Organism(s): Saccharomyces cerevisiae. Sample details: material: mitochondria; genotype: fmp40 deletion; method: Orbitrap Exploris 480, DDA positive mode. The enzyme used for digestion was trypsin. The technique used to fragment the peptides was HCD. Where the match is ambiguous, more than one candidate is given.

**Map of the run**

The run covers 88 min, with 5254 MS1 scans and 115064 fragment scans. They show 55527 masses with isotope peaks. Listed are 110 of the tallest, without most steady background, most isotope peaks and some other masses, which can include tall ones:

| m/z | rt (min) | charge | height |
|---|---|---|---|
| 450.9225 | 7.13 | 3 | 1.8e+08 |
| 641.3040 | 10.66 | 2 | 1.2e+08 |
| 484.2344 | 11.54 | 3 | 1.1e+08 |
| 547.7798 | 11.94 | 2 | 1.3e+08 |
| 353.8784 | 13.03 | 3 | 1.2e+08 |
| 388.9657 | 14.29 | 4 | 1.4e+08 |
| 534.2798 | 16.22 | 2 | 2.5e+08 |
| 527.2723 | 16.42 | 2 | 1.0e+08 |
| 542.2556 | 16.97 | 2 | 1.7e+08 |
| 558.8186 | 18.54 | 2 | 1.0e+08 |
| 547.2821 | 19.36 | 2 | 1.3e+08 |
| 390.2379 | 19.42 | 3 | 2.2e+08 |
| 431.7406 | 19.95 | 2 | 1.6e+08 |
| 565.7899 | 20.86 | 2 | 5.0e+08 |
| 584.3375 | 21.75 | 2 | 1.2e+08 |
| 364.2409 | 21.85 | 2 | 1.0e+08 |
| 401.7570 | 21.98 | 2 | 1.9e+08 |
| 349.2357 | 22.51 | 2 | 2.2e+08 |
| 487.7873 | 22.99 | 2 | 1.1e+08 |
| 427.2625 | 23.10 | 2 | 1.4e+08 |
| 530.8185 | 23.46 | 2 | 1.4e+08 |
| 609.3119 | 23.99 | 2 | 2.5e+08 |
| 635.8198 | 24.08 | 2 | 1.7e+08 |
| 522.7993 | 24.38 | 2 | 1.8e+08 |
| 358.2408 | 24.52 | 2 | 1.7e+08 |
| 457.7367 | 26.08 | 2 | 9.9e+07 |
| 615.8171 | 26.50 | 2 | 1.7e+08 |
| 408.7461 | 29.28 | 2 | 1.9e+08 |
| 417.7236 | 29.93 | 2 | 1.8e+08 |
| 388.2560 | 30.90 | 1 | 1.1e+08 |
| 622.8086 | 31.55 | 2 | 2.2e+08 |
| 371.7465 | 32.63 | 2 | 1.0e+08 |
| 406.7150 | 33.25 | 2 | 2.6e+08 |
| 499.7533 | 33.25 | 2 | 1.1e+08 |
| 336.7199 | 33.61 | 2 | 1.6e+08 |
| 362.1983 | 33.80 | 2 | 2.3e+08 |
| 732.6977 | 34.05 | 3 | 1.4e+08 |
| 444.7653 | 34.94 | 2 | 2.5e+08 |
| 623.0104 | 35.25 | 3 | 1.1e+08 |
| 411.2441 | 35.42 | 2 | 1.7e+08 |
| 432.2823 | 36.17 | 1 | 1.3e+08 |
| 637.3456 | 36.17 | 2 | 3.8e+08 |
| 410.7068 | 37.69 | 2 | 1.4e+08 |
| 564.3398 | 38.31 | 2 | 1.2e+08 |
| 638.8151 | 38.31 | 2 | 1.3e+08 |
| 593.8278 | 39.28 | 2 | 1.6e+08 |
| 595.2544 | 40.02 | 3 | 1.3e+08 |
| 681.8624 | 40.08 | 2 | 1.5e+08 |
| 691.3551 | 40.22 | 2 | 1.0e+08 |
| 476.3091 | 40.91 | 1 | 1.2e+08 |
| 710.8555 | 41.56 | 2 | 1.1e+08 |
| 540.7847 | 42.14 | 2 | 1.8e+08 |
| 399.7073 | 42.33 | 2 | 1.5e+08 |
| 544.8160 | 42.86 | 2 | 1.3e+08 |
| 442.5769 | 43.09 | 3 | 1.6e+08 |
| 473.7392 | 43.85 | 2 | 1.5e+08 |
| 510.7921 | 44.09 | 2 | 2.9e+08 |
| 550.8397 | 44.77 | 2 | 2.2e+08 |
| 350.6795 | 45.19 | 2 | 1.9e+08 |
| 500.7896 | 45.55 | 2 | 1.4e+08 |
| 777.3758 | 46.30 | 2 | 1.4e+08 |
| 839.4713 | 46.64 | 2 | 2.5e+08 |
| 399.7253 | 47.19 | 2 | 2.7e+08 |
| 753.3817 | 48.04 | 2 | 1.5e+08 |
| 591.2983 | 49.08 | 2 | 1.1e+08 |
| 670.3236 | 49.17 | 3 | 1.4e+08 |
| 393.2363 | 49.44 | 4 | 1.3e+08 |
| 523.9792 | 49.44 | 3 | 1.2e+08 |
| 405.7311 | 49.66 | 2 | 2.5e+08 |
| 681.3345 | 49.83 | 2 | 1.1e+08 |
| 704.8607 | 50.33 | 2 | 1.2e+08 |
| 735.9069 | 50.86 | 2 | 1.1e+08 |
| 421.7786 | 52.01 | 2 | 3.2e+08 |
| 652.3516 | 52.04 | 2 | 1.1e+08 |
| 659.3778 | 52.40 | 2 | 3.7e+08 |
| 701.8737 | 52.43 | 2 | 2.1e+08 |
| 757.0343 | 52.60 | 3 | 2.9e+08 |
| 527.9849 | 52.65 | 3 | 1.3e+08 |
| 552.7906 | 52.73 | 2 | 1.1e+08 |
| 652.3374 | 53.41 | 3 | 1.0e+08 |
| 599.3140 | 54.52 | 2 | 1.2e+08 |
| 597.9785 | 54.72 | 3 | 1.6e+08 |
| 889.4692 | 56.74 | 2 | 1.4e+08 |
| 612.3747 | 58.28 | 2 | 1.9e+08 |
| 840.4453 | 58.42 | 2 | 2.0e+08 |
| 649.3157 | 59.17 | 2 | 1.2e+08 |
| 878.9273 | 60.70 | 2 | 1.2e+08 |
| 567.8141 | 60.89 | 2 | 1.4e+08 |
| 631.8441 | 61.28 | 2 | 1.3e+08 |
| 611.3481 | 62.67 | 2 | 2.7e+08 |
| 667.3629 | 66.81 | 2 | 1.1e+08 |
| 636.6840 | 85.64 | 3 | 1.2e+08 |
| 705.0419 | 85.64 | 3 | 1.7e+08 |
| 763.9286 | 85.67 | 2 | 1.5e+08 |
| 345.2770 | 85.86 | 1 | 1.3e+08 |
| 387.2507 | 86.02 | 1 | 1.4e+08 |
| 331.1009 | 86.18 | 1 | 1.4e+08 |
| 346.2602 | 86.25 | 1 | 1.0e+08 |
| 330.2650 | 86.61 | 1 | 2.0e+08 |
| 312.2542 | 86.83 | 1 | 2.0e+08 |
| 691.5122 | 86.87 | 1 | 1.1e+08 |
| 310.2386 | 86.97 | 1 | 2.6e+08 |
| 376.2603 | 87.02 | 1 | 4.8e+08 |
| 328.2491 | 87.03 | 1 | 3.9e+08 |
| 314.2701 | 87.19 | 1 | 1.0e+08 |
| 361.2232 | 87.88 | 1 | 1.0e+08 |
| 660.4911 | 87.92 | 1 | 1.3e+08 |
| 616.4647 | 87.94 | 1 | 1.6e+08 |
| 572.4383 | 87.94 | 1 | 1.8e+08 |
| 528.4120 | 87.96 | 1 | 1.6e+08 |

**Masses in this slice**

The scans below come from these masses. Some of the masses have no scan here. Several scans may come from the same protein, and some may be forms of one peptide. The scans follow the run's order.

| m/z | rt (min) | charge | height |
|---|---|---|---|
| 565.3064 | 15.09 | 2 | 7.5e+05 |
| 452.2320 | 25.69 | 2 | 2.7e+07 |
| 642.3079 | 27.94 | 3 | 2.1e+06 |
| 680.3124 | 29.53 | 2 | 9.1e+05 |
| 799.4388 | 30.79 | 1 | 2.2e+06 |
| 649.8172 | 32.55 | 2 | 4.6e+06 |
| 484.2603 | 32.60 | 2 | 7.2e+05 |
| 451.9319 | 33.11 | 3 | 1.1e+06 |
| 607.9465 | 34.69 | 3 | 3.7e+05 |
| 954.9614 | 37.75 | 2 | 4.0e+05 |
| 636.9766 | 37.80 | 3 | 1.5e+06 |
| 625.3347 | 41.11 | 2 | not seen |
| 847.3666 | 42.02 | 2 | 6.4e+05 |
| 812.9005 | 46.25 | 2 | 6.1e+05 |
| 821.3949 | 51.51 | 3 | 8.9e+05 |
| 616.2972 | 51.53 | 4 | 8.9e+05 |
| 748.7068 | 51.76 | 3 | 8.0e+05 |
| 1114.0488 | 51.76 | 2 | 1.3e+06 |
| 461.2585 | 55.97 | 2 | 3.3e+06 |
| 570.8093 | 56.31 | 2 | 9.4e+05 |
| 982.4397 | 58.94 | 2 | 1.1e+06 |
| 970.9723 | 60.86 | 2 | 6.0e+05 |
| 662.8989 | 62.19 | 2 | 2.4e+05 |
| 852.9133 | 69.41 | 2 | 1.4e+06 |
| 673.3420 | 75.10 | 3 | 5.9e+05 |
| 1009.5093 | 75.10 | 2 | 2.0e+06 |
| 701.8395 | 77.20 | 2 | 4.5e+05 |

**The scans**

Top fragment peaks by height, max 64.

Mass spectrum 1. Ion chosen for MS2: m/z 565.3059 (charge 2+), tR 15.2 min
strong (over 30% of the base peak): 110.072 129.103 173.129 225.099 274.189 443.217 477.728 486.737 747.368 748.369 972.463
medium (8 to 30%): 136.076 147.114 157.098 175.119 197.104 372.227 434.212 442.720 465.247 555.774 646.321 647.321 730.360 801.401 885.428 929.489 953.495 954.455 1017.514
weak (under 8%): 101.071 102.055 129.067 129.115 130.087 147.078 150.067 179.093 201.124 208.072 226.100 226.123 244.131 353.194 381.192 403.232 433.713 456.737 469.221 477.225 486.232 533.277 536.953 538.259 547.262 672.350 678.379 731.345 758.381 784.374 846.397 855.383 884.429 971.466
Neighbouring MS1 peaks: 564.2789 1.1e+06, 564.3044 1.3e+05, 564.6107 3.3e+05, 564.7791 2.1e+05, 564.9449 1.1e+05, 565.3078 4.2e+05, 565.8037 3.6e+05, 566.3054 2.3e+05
Peak assignments:
ion	m/z
y1	147.114
y3	372.227
y5	672.350
y6	801.401
y7	929.489
y7^2	465.247
b2	201.124
b6	758.381
y1-H2O	129.103
y1-NH3	130.087
y6-NH3	784.374
y7-NH3^2	456.737
a2	173.129
Q immonium	101.071
E immonium	102.055
ID: SLKENWPQK (fairly confident, 90%)

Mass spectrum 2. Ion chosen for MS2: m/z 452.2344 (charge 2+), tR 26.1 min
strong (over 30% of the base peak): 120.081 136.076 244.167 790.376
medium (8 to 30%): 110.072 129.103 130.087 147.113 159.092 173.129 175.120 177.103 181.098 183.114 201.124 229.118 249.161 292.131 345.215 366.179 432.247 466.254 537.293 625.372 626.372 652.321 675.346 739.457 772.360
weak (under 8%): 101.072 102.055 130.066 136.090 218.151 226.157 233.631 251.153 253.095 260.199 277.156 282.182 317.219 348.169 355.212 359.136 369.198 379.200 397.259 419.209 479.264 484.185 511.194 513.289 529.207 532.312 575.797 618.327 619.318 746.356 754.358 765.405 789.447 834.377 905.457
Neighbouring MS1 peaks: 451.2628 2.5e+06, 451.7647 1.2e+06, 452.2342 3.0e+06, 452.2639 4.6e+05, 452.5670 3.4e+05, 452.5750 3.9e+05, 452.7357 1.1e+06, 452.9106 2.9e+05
Peak assignments:
ion	m/z
y1	147.113
y2	244.167
y3	345.215
y4	432.247
y5	618.327
y6	675.346
y7	790.376
b2	229.118
y1-H2O	129.103
y1-NH3	130.087
y2-H2O	226.157
y7-H2O	772.360
a2	201.124
int. N(+0.98)GW	359.136
W immonium	159.092
ID: LN(+0.98)GWSTPK (confident, 99%)

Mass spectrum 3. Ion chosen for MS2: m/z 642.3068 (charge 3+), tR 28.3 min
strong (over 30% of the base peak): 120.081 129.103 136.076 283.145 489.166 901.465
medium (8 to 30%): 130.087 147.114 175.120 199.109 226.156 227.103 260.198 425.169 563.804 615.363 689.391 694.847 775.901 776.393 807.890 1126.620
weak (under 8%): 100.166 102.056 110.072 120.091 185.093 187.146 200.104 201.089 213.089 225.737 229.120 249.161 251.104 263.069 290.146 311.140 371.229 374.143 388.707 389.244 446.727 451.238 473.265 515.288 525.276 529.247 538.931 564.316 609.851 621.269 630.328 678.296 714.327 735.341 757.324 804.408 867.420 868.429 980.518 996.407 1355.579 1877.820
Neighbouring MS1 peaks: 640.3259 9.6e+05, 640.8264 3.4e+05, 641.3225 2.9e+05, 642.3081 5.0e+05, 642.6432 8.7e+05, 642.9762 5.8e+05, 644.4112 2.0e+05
Peak assignments:
ion	m/z
y1	147.114
y2	260.198
y3	389.244
y6	689.391
y7	804.408
y8	901.465
y8^2	451.238
y9^2	515.288
y10	1126.620
y10^2	563.804
y12^2	694.847
y14^2	807.890
y14^3	538.931
b2	311.140
y1-H2O	129.103
y1-NH3	130.087
y3-H2O	371.229
a2	283.145
int. DP-CO	185.093
int. PE-CO	199.109
int. DP	213.089
int. PK	226.156
int. PE	227.103
int. VE	229.120
int. M(+15.99)D	263.069
int. PEM(+15.99)	374.143
int. PEM(+15.99)D	489.166
E immonium	102.056
F immonium	120.081
Y immonium	136.076
ID: FYPEM(+15.99)DPKPDSNVEIK (confident, 99%)

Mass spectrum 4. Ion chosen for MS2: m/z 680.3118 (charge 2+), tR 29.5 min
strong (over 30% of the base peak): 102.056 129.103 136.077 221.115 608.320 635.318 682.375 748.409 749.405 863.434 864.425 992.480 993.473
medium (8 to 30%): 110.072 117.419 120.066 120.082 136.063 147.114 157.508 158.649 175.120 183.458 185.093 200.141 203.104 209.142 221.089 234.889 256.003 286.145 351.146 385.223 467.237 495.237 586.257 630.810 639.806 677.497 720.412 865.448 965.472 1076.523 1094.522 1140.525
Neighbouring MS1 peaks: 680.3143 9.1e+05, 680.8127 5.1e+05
Peak assignments:
ion	m/z
y1	120.066
y2	221.115
b3	385.223
b5	635.318
b6	748.409
b7	863.434
b8	992.480
y1-H2O	102.056
y2-H2O	203.104
a6	720.412
Y immonium	136.077
ID: RIDSYIDEM(+15.99)TT (confident, 99%)

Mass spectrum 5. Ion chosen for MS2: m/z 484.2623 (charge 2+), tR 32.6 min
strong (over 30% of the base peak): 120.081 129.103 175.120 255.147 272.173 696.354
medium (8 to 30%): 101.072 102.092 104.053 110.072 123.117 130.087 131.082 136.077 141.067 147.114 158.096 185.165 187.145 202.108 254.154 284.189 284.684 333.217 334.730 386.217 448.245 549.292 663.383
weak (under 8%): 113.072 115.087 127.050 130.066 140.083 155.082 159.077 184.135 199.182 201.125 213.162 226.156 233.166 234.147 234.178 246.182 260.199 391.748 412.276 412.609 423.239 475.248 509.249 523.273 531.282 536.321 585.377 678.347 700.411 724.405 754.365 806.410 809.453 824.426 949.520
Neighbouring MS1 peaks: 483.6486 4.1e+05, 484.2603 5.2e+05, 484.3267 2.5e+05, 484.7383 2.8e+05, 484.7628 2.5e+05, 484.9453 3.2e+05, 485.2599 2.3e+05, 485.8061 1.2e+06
Peak assignments:
ion	m/z
y1	147.114
y2	246.182
y3	333.217
y4	448.245
y5	549.292
y6	696.354
y7	809.453
b2	159.077
y1-H2O	129.103
y1-NH3	130.087
y5-H2O	531.282
y6-H2O	678.347
b2-H2O	141.067
b3-H2O	254.154
a2	131.082
precursor-H2O^2	475.248
F immonium	120.081
ID: GTLFTN(+0.98)SVK (confident, 99%)

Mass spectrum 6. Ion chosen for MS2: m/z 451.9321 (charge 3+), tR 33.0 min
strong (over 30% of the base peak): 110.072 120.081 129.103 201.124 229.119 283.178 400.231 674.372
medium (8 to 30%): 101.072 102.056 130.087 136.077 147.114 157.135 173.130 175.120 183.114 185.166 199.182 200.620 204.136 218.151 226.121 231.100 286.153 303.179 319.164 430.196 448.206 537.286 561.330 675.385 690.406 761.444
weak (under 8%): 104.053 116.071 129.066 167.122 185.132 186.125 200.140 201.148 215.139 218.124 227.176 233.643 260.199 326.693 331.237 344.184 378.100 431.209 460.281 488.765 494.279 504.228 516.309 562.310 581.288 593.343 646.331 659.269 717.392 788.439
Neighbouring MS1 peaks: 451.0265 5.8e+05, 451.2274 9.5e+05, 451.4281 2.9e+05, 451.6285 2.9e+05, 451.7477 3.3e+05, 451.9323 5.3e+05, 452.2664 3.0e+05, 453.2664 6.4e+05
Peak assignments:
ion	m/z
y1	147.114
y2	218.151
y3	331.237
y4	460.281
y5	561.330
y7	761.444
b4	494.279
b5	593.343
y1-H2O	129.103
y1-NH3	130.087
y2-H2O	200.140
y2-NH3	201.124
int. ITE	344.184
E immonium	102.056
H immonium	110.072
ID: HKDLVSITELAK (confident, 99%)

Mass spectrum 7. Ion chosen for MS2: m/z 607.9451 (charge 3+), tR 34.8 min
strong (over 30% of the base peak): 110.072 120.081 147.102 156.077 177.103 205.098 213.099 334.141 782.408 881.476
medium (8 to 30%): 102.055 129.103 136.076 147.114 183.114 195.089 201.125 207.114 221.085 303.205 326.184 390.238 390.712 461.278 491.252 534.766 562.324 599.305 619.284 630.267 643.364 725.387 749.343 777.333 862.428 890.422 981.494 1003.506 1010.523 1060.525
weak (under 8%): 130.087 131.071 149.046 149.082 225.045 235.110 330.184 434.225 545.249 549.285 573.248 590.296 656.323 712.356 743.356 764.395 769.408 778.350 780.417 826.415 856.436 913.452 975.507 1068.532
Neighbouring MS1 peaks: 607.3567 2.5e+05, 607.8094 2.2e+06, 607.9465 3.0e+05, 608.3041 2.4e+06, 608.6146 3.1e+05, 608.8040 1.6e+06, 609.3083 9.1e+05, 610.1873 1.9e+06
Peak assignments:
ion	m/z
y4	549.285
y5	712.356
b5	619.284
E immonium	102.055
F immonium	120.081
Y immonium	136.076
ID: KVEM(+15.99)DFSQEYM(+15.99)NLR (tentative, 60%) or something else (tentative, 40%)
Likely interfering peptide: GFEVGYTASGVK, 2+, precursor 607.81. Ions: y1 147.114, b2 205.098, y3 303.205, b3 334.141, y4 390.238, y6 562.324, y7 725.387, y8 782.408, y9 881.476

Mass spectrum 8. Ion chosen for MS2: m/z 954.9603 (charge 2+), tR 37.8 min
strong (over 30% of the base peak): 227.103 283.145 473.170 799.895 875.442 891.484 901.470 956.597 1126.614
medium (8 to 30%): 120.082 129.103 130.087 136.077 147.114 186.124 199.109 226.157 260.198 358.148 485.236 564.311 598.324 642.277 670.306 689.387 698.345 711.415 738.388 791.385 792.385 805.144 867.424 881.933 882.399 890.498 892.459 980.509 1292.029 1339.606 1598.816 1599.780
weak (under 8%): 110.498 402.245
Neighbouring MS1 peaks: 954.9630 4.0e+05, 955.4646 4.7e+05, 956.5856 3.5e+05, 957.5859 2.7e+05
Compared with scan 3, the neutral mass is about 15.99 Da lighter. Shared peaks include scan 3's y1, y2, y6, y8 and y10. Moved by the same mass, divided by the ion's charge: scan 3's y14^2 to 799.895.
Peak assignments:
ion	m/z
y1	147.114
y2	260.198
y6	689.387
y8	901.470
y10	1126.614
y14^2	799.895
y1-H2O	129.103
y1-NH3	130.087
y14-NH3^2	791.385
a2	283.145
int. PEM	358.148
int. PEMD	473.170
int. PDSNVE	642.277
F immonium	120.082
Y immonium	136.077
ID: FYPEMDPKPDSNVEIK (fairly confident, 90%)

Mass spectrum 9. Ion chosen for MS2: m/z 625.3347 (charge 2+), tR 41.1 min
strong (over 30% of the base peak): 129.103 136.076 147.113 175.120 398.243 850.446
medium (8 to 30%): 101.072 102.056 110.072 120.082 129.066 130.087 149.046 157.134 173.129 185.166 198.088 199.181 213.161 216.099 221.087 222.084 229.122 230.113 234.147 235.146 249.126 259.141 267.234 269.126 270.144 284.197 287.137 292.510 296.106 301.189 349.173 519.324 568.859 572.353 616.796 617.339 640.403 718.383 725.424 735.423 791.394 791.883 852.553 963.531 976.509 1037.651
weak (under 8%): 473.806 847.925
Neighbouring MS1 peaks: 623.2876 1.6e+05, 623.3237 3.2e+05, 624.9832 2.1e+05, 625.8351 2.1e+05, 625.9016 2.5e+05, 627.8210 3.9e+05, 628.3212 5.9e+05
Peak assignments:
ion	m/z
y1	175.120
y5	572.353
y6	735.423
y7	850.446
y8	963.531
b2	129.066
b3	216.099
b4	287.137
b8	791.394
b3-H2O	198.088
b4-H2O	269.126
a2	101.072
a4	259.141
int. IGNI	398.243
Y immonium	136.076
ID: AGSAIN(+0.98)YIGNIR (confident, 99%)

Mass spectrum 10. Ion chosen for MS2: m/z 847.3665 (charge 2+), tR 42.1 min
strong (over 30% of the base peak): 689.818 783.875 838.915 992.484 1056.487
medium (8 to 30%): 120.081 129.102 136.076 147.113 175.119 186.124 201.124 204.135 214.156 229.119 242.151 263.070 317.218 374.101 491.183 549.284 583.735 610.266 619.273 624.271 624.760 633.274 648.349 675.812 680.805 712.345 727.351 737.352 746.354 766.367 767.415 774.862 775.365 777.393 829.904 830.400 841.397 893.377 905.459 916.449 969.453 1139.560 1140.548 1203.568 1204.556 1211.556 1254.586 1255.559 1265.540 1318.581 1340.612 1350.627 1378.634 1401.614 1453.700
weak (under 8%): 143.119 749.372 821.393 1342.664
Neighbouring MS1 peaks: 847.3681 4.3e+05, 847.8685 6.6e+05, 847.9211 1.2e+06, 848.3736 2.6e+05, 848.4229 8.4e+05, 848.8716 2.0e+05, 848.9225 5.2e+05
Peak assignments:
ion	m/z
y1	175.119
y4	549.284
y5	712.345
y6	841.397
y7	969.453
y8	1056.487
y9	1203.568
y10	1318.581
b2	229.119
b4	491.183
y5-CH4SO	648.349
y6-CH4SO	777.393
y7-CH4SO	905.459
y8-CH4SO	992.484
y9-CH4SO	1139.560
y10-CH4SO	1254.586
y11-CH4SO	1401.614
a2	201.124
F immonium	120.081
Y immonium	136.076
ID: VEM(+15.99)DFSQEYM(+15.99)NLR (confident, 99%)

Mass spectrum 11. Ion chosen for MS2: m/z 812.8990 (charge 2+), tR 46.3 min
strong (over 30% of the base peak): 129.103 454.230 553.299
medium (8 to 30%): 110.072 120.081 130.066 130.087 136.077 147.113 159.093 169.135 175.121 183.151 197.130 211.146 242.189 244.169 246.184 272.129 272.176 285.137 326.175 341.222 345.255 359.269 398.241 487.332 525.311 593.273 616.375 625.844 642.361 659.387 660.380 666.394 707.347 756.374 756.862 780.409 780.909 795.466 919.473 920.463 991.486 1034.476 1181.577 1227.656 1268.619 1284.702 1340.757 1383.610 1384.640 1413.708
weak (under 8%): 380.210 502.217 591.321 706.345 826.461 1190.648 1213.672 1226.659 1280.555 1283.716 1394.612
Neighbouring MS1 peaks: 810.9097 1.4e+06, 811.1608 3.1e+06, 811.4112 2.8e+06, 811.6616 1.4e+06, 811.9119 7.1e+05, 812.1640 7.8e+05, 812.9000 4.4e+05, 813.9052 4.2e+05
Peak assignments:
ion	m/z
y1	147.113
y2	246.184
y3	345.255
y5	660.380
y8	919.473
y9	1034.476
y10	1181.577
y12	1383.610
y13^2	756.374
b2	242.189
b5	591.321
b6	706.345
b11	1280.555
y1-H2O	129.103
y1-NH3	130.087
y5-H2O	642.361
F immonium	120.081
W immonium	159.093
ID: IKDSFN(+0.98)GSDWEVVK (confident, 99%)

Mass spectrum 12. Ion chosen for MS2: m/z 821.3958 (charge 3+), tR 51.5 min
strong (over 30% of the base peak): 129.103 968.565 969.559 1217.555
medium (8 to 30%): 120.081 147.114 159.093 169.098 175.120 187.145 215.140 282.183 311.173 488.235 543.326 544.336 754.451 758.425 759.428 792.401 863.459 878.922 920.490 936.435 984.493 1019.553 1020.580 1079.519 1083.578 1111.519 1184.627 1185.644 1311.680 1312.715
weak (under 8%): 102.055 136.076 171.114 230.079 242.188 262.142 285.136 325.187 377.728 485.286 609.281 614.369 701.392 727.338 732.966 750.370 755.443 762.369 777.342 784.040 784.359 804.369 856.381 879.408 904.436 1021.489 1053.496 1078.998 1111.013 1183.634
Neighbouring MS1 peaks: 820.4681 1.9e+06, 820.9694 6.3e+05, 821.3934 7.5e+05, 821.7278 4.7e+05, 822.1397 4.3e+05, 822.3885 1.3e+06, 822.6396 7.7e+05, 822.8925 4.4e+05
Compared with scan 11, this peptide measures about 837.38 Da heavier. Shared peaks include scan 11's b2. Shifted by that mass: that scan's y1 to 984.493 (y7 here), y2 to 1083.578 (y8 here).
Peak assignments:
ion	m/z
y1	175.120
y5	727.338
y6	856.381
y7	984.493
y8	1083.578
y10	1311.680
y14^2	878.922
y15^2	936.435
y17^2	1053.496
y18^2	1111.013
b2	242.188
y6-CH4SO	792.401
y7-CH4SO	920.490
y15-CH4SO^2	904.436
y17-CH4SO^2	1021.489
y18-CH4SO^2	1078.998
E immonium	102.055
F immonium	120.081
Y immonium	136.076
W immonium	159.093
y18^2 isotope	1111.519
ID: IKDSFN(+0.98)GSDWEVVKEEM(+15.99)IYR (fairly confident, 85%) or something else (doubtful, 15%)

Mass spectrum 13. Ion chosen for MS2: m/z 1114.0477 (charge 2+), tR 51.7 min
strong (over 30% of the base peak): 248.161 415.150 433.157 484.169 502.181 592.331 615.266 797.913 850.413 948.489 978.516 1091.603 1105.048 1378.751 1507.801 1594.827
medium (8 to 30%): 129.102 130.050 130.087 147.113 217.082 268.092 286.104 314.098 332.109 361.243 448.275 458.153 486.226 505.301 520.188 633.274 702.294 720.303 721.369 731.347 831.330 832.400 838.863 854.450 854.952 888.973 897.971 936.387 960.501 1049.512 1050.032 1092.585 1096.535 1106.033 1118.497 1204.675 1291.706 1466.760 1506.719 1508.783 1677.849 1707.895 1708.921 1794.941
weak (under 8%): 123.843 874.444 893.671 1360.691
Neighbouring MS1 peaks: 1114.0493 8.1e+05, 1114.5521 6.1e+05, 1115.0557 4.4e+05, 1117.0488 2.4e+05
Peak assignments:
ion	m/z
y1	147.113
y2	248.161
y3	361.243
y4	448.275
y5	505.301
y6	592.331
y7	721.369
y8	850.413
y9	978.516
y10	1091.603
y11	1204.675
y12	1291.706
y13	1378.751
y14	1507.801
y15	1594.827
y15^2	797.913
y16	1707.895
y16^2	854.450
y17	1794.941
y17^2	897.971
y18^2	948.489
y20^2	1049.512
b1	130.050
b2	217.082
b3	332.109
b4	433.157
b5	520.188
b6	633.274
b7	720.303
b9	936.387
b14	1506.719
y1-H2O	129.102
y1-NH3	130.087
y8-H2O	832.400
y9-H2O	960.501
y17-H2O^2	888.973
b3-H2O	314.098
b4-H2O	415.150
b5-H2O	502.181
b6-H2O	615.266
b7-H2O	702.294
b8-H2O	831.330
b11-H2O	1118.497
precursor-H2O^2	1105.048
y16^2 isotope	854.952
ID: (+42.01)-SSDTSLSESSLLKEESGSLTK (confident, 99%)

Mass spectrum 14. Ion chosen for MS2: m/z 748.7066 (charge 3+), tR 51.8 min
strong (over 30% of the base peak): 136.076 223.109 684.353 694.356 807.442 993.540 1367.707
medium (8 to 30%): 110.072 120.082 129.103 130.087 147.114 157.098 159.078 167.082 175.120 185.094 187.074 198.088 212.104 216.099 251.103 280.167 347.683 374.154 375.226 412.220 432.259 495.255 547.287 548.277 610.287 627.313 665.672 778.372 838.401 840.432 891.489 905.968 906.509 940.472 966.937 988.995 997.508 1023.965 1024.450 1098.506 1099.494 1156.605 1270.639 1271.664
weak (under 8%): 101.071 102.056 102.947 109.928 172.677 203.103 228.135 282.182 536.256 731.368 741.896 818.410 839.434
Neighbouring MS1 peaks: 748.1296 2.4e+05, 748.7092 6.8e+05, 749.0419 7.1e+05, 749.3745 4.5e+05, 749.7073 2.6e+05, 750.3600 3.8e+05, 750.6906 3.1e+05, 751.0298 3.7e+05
Peak assignments:
ion	m/z
y1	175.120
y3	432.259
y4	547.287
y5	694.356
y5^2	347.683
y6	807.442
y7	906.509
y8	993.540
y9	1156.605
y10	1270.639
y11	1367.707
y11^2	684.353
y17^2	997.508
b2	251.103
b5	548.277
y10-NH3^2	627.313
y16-NH3^2	940.472
y17-NH3^2	988.995
a2	223.109
int. PS-CO	157.098
int. PS-H2O	167.082
int. PS	185.094
int. NT-H2O	198.088
int. NP	212.104
int. NT	216.099
int. LN	228.135
int. PSLN	412.220
E immonium	102.056
F immonium	120.082
Y immonium	136.076
ID: SYPSLNTNPNYSVIFDKER (confident, 99%)

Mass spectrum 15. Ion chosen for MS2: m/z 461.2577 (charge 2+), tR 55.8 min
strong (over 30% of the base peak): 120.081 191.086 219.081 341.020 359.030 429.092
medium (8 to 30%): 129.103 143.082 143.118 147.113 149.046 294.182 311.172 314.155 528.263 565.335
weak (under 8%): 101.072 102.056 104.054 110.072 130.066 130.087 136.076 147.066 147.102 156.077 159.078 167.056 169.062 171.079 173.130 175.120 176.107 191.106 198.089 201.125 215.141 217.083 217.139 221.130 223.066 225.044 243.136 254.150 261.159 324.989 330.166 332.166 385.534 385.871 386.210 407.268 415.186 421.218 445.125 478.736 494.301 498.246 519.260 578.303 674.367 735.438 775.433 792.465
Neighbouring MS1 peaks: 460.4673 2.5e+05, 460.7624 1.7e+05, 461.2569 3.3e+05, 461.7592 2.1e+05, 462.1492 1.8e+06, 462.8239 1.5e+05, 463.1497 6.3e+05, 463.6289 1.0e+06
Peak assignments:
ion	m/z
y1	147.113
y2	294.182
y3	407.268
y4	494.301
y5	565.335
y7	735.438
y8	792.465
y1-H2O	129.103
y1-NH3	130.087
y8-NH3	775.433
b2-H2O	169.062
a1	102.056
a2	159.078
F immonium	120.081
ID: EGGIASLFK (confident, 99%)

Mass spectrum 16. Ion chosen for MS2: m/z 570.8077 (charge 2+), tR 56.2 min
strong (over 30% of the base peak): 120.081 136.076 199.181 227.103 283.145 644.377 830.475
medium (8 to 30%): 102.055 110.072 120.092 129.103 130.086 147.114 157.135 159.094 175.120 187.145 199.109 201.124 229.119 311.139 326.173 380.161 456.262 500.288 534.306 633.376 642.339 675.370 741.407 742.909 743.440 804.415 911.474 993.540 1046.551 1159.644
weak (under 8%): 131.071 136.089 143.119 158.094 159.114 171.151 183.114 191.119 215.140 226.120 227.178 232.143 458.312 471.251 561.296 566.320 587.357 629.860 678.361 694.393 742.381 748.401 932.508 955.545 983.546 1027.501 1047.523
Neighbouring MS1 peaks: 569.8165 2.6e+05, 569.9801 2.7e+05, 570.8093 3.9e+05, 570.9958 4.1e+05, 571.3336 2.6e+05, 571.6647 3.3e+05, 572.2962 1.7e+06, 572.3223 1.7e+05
Peak assignments:
ion	m/z
y1	175.120
y2	232.143
y4	458.312
y5	587.357
y6	644.377
y7	743.440
y8	830.475
y9	993.540
b2	311.139
y1-NH3	158.094
b3-H2O	380.161
a2	283.145
int. II-CO	199.181
int. II	227.178
E immonium	102.055
F immonium	120.081
Y immonium	136.076
ID: FYSVGEIIGR (confident, 99%)

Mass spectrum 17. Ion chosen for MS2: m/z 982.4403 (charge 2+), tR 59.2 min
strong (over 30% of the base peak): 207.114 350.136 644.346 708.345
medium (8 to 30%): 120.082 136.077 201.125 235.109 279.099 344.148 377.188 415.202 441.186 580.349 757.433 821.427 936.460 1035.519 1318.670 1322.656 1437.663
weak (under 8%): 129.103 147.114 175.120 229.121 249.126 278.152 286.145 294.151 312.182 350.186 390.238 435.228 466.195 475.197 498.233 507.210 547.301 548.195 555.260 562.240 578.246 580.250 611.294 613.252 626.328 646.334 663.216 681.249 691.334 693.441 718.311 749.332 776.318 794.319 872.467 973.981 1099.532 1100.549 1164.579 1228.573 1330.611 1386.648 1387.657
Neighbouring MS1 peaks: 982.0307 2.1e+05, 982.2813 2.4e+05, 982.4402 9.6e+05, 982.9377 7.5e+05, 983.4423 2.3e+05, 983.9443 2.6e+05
Peak assignments:
ion	m/z
y1	147.114
y2	294.151
y3	441.186
y5	611.294
y6	708.345
y7	821.427
y8	936.460
y9	1099.532
y10	1228.573
y12	1386.648
b2	235.109
b3	350.136
b5	578.246
y1-H2O	129.103
y3-CH4SO	377.188
y6-CH4SO	644.346
y7-CH4SO	757.433
y9-CH4SO	1035.519
y13-CH4SO	1437.663
b7-H2O	718.311
a2	207.114
int. DL-CO	201.125
int. DL	229.121
int. YD	279.099
int. DLD	344.148
int. PGLM(+15.99)	415.202
int. YDLD	507.210
int. PGLM(+15.99)M(+15.99)	562.240
Y immonium	136.077
y12 isotope	1387.657
ID: AYDLDGTEYDIPGLM(+15.99)M(+15.99)K (confident, 99%)

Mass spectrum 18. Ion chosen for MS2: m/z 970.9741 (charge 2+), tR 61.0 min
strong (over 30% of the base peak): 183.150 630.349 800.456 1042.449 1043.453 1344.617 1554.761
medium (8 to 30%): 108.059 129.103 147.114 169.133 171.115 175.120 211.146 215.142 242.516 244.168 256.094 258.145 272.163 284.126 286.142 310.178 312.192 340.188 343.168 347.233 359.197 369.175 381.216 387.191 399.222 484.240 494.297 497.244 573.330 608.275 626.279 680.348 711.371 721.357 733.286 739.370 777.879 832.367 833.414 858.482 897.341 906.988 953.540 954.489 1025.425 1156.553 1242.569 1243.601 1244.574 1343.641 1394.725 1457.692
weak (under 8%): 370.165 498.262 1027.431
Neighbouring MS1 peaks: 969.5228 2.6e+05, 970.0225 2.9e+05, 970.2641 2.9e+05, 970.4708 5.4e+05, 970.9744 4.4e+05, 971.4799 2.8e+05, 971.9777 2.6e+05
Peak assignments: no assignments
ID: unknown

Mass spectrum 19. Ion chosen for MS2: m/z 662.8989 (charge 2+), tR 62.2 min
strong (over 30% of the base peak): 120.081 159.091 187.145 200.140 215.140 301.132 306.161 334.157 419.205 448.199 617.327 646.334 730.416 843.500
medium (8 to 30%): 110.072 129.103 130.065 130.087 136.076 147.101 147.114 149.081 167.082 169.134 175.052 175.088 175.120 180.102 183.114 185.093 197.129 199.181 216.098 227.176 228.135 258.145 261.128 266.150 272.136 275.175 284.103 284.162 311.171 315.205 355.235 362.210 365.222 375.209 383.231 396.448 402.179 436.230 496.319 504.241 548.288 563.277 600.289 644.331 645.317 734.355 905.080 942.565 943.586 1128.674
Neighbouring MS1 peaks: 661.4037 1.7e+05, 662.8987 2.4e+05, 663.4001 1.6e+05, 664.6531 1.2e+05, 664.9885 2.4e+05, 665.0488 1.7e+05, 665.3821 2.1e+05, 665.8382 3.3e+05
Peak assignments:
ion	m/z
y1	147.114
y2	275.175
y4	504.241
y5	617.327
y6	730.416
y7	843.500
y8	942.565
y10	1128.674
b2	197.129
b3	284.162
b4	383.231
y1-H2O	129.103
y1-NH3	130.087
y2-NH3	258.145
b3-H2O	266.150
b4-H2O	365.222
a2	169.134
a4	355.235
int. PSVVL	496.319
ID: VPSVVLLLNDQK (confident, 99%)

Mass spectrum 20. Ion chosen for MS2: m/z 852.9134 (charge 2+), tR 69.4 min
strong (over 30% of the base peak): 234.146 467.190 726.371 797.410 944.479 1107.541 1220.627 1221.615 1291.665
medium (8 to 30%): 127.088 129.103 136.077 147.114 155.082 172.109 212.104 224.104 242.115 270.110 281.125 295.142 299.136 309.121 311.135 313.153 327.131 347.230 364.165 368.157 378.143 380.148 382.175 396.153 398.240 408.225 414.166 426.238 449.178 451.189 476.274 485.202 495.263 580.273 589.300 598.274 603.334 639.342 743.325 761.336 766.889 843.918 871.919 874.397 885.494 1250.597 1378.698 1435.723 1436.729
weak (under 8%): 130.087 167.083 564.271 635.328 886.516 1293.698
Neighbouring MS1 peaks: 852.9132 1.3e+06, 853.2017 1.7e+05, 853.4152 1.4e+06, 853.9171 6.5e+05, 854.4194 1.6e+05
Peak assignments:
ion	m/z
y1	147.114
y2	234.146
y3	347.230
y4	476.274
y5	639.342
y6	726.371
y7	797.410
y8	944.479
y9	1107.541
y10	1220.627
y11	1291.665
y12	1378.698
y13	1435.723
y14^2	766.889
b3	270.110
b4	327.131
b5	414.166
b6	485.202
y1-H2O	129.103
y1-NH3	130.087
b4-H2O	309.121
b5-H2O	396.153
b6-H2O	467.190
b7-H2O	580.273
a3	242.115
a4	299.136
int. GP-CO	127.088
int. GP	155.082
int. GPG	212.104
int. PGSA	313.153
int. SYE	380.148
int. YFA	382.175
int. PGSAL	426.238
int. ALYF	495.263
int. PGSALY	589.300
Y immonium	136.077
y13 isotope	1436.729
ID: DGPGSALYFASYEISK (confident, 99%)

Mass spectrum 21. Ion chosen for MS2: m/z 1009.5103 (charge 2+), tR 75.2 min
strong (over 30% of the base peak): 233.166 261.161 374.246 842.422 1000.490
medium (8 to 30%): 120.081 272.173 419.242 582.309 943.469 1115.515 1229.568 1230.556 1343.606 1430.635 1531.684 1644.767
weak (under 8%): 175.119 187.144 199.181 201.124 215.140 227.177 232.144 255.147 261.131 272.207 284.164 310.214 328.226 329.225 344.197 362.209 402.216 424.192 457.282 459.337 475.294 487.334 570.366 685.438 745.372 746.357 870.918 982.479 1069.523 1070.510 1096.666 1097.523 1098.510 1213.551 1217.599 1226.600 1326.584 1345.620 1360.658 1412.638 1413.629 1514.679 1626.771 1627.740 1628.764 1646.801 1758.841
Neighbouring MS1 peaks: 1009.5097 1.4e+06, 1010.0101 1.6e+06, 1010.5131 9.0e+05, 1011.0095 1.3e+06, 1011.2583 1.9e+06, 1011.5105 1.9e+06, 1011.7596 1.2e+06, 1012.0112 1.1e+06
Peak assignments:
ion	m/z
y1	175.119
y2	272.173
y3	419.242
y4	582.309
y5	745.372
y6	842.422
y7	943.469
y8	1000.490
y9	1115.515
y10	1229.568
y11	1343.606
y12	1430.635
y13	1531.684
y14	1644.767
b2	261.161
b3	374.246
b4	487.334
y2-NH3	255.147
y3-NH3	402.216
y8-H2O	982.479
y11-NH3	1326.584
y12-H2O	1412.638
y14-H2O	1626.771
y14-NH3	1627.740
y15-NH3^2	870.918
b5-H2O	570.366
a2	233.166
a4	459.337
int. LT-CO	187.144
int. IL-CO	199.181
int. LT	215.140
int. IL	227.177
int. ILT-H2O	310.214
int. ILT	328.226
int. FILT	475.294
F immonium	120.081
ID: LFILTSNNN(+0.98)GTPYYFPR (confident, 99%)

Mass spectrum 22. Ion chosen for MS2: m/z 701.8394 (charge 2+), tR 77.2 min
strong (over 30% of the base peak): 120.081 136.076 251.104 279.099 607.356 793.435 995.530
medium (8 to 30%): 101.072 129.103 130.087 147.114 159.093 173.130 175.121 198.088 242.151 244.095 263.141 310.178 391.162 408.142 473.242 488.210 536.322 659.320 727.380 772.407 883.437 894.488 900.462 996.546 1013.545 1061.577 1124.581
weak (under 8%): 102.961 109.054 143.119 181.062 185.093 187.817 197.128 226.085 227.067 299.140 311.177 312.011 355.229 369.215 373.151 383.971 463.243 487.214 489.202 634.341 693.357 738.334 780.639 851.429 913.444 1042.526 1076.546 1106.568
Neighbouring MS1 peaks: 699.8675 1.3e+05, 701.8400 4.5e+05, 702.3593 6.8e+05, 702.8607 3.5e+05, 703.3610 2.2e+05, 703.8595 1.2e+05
Peak assignments:
ion	m/z
y1	175.121
y4	536.322
y5	607.356
y6	793.435
y7	894.488
y8	995.530
y9	1124.581
b2	279.099
b3	408.142
y9-H2O	1106.568
a2	251.104
F immonium	120.081
Y immonium	136.076
W immonium	159.093
ID: DYETTWAFLTR (confident, 99%)
Likely interfering peptide: QDFIQLWYYK, 2+, precursor 702.36. Ions: y1 147.114, b2 244.095, y2 310.178, b3 391.162, y3 473.242, y4 659.320, y5 772.407, y6 900.462, y7 1013.545

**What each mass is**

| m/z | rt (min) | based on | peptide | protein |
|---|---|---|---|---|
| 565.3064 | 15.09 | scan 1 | SLKENWPQK | ACO2 |
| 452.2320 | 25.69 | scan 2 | LN(+0.98)GWSTPK | ACO2 |
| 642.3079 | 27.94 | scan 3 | FYPEM(+15.99)DPKPDSNVEIK | ACO2 |
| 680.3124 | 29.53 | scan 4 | RIDSYIDEM(+15.99)TT | YHL018W |
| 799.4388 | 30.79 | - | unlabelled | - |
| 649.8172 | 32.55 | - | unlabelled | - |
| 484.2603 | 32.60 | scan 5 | GTLFTN(+0.98)SVK | CRC1 |
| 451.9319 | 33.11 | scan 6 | HKDLVSITELAK | BNA4 |
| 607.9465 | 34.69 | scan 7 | KVEM(+15.99)DFSQEYM(+15.99)NLR (uncertain) | BNA4, if the peptide is right |
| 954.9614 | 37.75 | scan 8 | FYPEMDPKPDSNVEIK | ACO2 |
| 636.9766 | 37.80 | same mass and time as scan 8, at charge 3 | FYPEMDPKPDSNVEIK | ACO2 |
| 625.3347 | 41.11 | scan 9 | AGSAIN(+0.98)YIGNIR | ACO2 |
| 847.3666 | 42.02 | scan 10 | VEM(+15.99)DFSQEYM(+15.99)NLR | BNA4 |
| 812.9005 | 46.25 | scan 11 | IKDSFN(+0.98)GSDWEVVK | RSM26 |
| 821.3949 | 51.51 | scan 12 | IKDSFN(+0.98)GSDWEVVKEEM(+15.99)IYR | RSM26 |
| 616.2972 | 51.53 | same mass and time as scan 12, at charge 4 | IKDSFN(+0.98)GSDWEVVKEEM(+15.99)IYR | RSM26 |
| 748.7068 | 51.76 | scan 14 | SYPSLNTNPNYSVIFDKER | CBS2 |
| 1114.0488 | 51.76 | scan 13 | (+42.01)-SSDTSLSESSLLKEESGSLTK | CRC1 |
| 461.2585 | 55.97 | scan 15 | EGGIASLFK | CRC1 |
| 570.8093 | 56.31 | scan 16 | FYSVGEIIGR | ATP20 |
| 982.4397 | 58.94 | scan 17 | AYDLDGTEYDIPGLM(+15.99)M(+15.99)K | ACO2 |
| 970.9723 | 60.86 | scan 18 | unlabelled | - |
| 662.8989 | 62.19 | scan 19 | VPSVVLLLNDQK | CBS2 |
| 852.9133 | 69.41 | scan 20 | DGPGSALYFASYEISK | CRC1 |
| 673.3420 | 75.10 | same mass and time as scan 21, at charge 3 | LFILTSNNN(+0.98)GTPYYFPR | RSM26 |
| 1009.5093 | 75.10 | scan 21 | LFILTSNNN(+0.98)GTPYYFPR | RSM26 |
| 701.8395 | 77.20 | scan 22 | DYETTWAFLTR | YHL018W |

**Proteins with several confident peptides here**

- Scans 1, 2, 3, 8, 9 and 17: 5 peptides of Homocitrate dehydratase, mitochondrial (ACO2, P39533). These scans cover residues 235-242, 368-376, 546-561, 635-651 and 775-786 of its 789 residues.
- Scans 4 and 22: 2 peptides of Putative pterin-4-alpha-carbinolamine dehydratase (YHL018W, P38744). These scans cover residues 50-60 and 110-120 of its 120 residues.
- Scans 5, 13, 15 and 20: 4 peptides of Mitochondrial carnitine carrier (CRC1, Q12289). These scans cover residues 2-22, 88-96, 187-195 and 204-219 of its 327 residues.
- Scans 6 and 10: 2 peptides of Kynurenine 3-monooxygenase (BNA4, P38169). These scans cover residues 182-194 and 360-371 of its 460 residues. Scan 7 may belong here too.
- Scans 11, 12 and 21: 3 peptides of Small ribosomal subunit protein mS42 (RSM26, P47141). These scans cover residues 123-142 and 163-179 of its 266 residues.
- Scans 14 and 19: 2 peptides of Cytochrome B translational activator CBS2 (CBS2, P14905). These scans cover residues 33-44 and 295-313 of its 389 residues.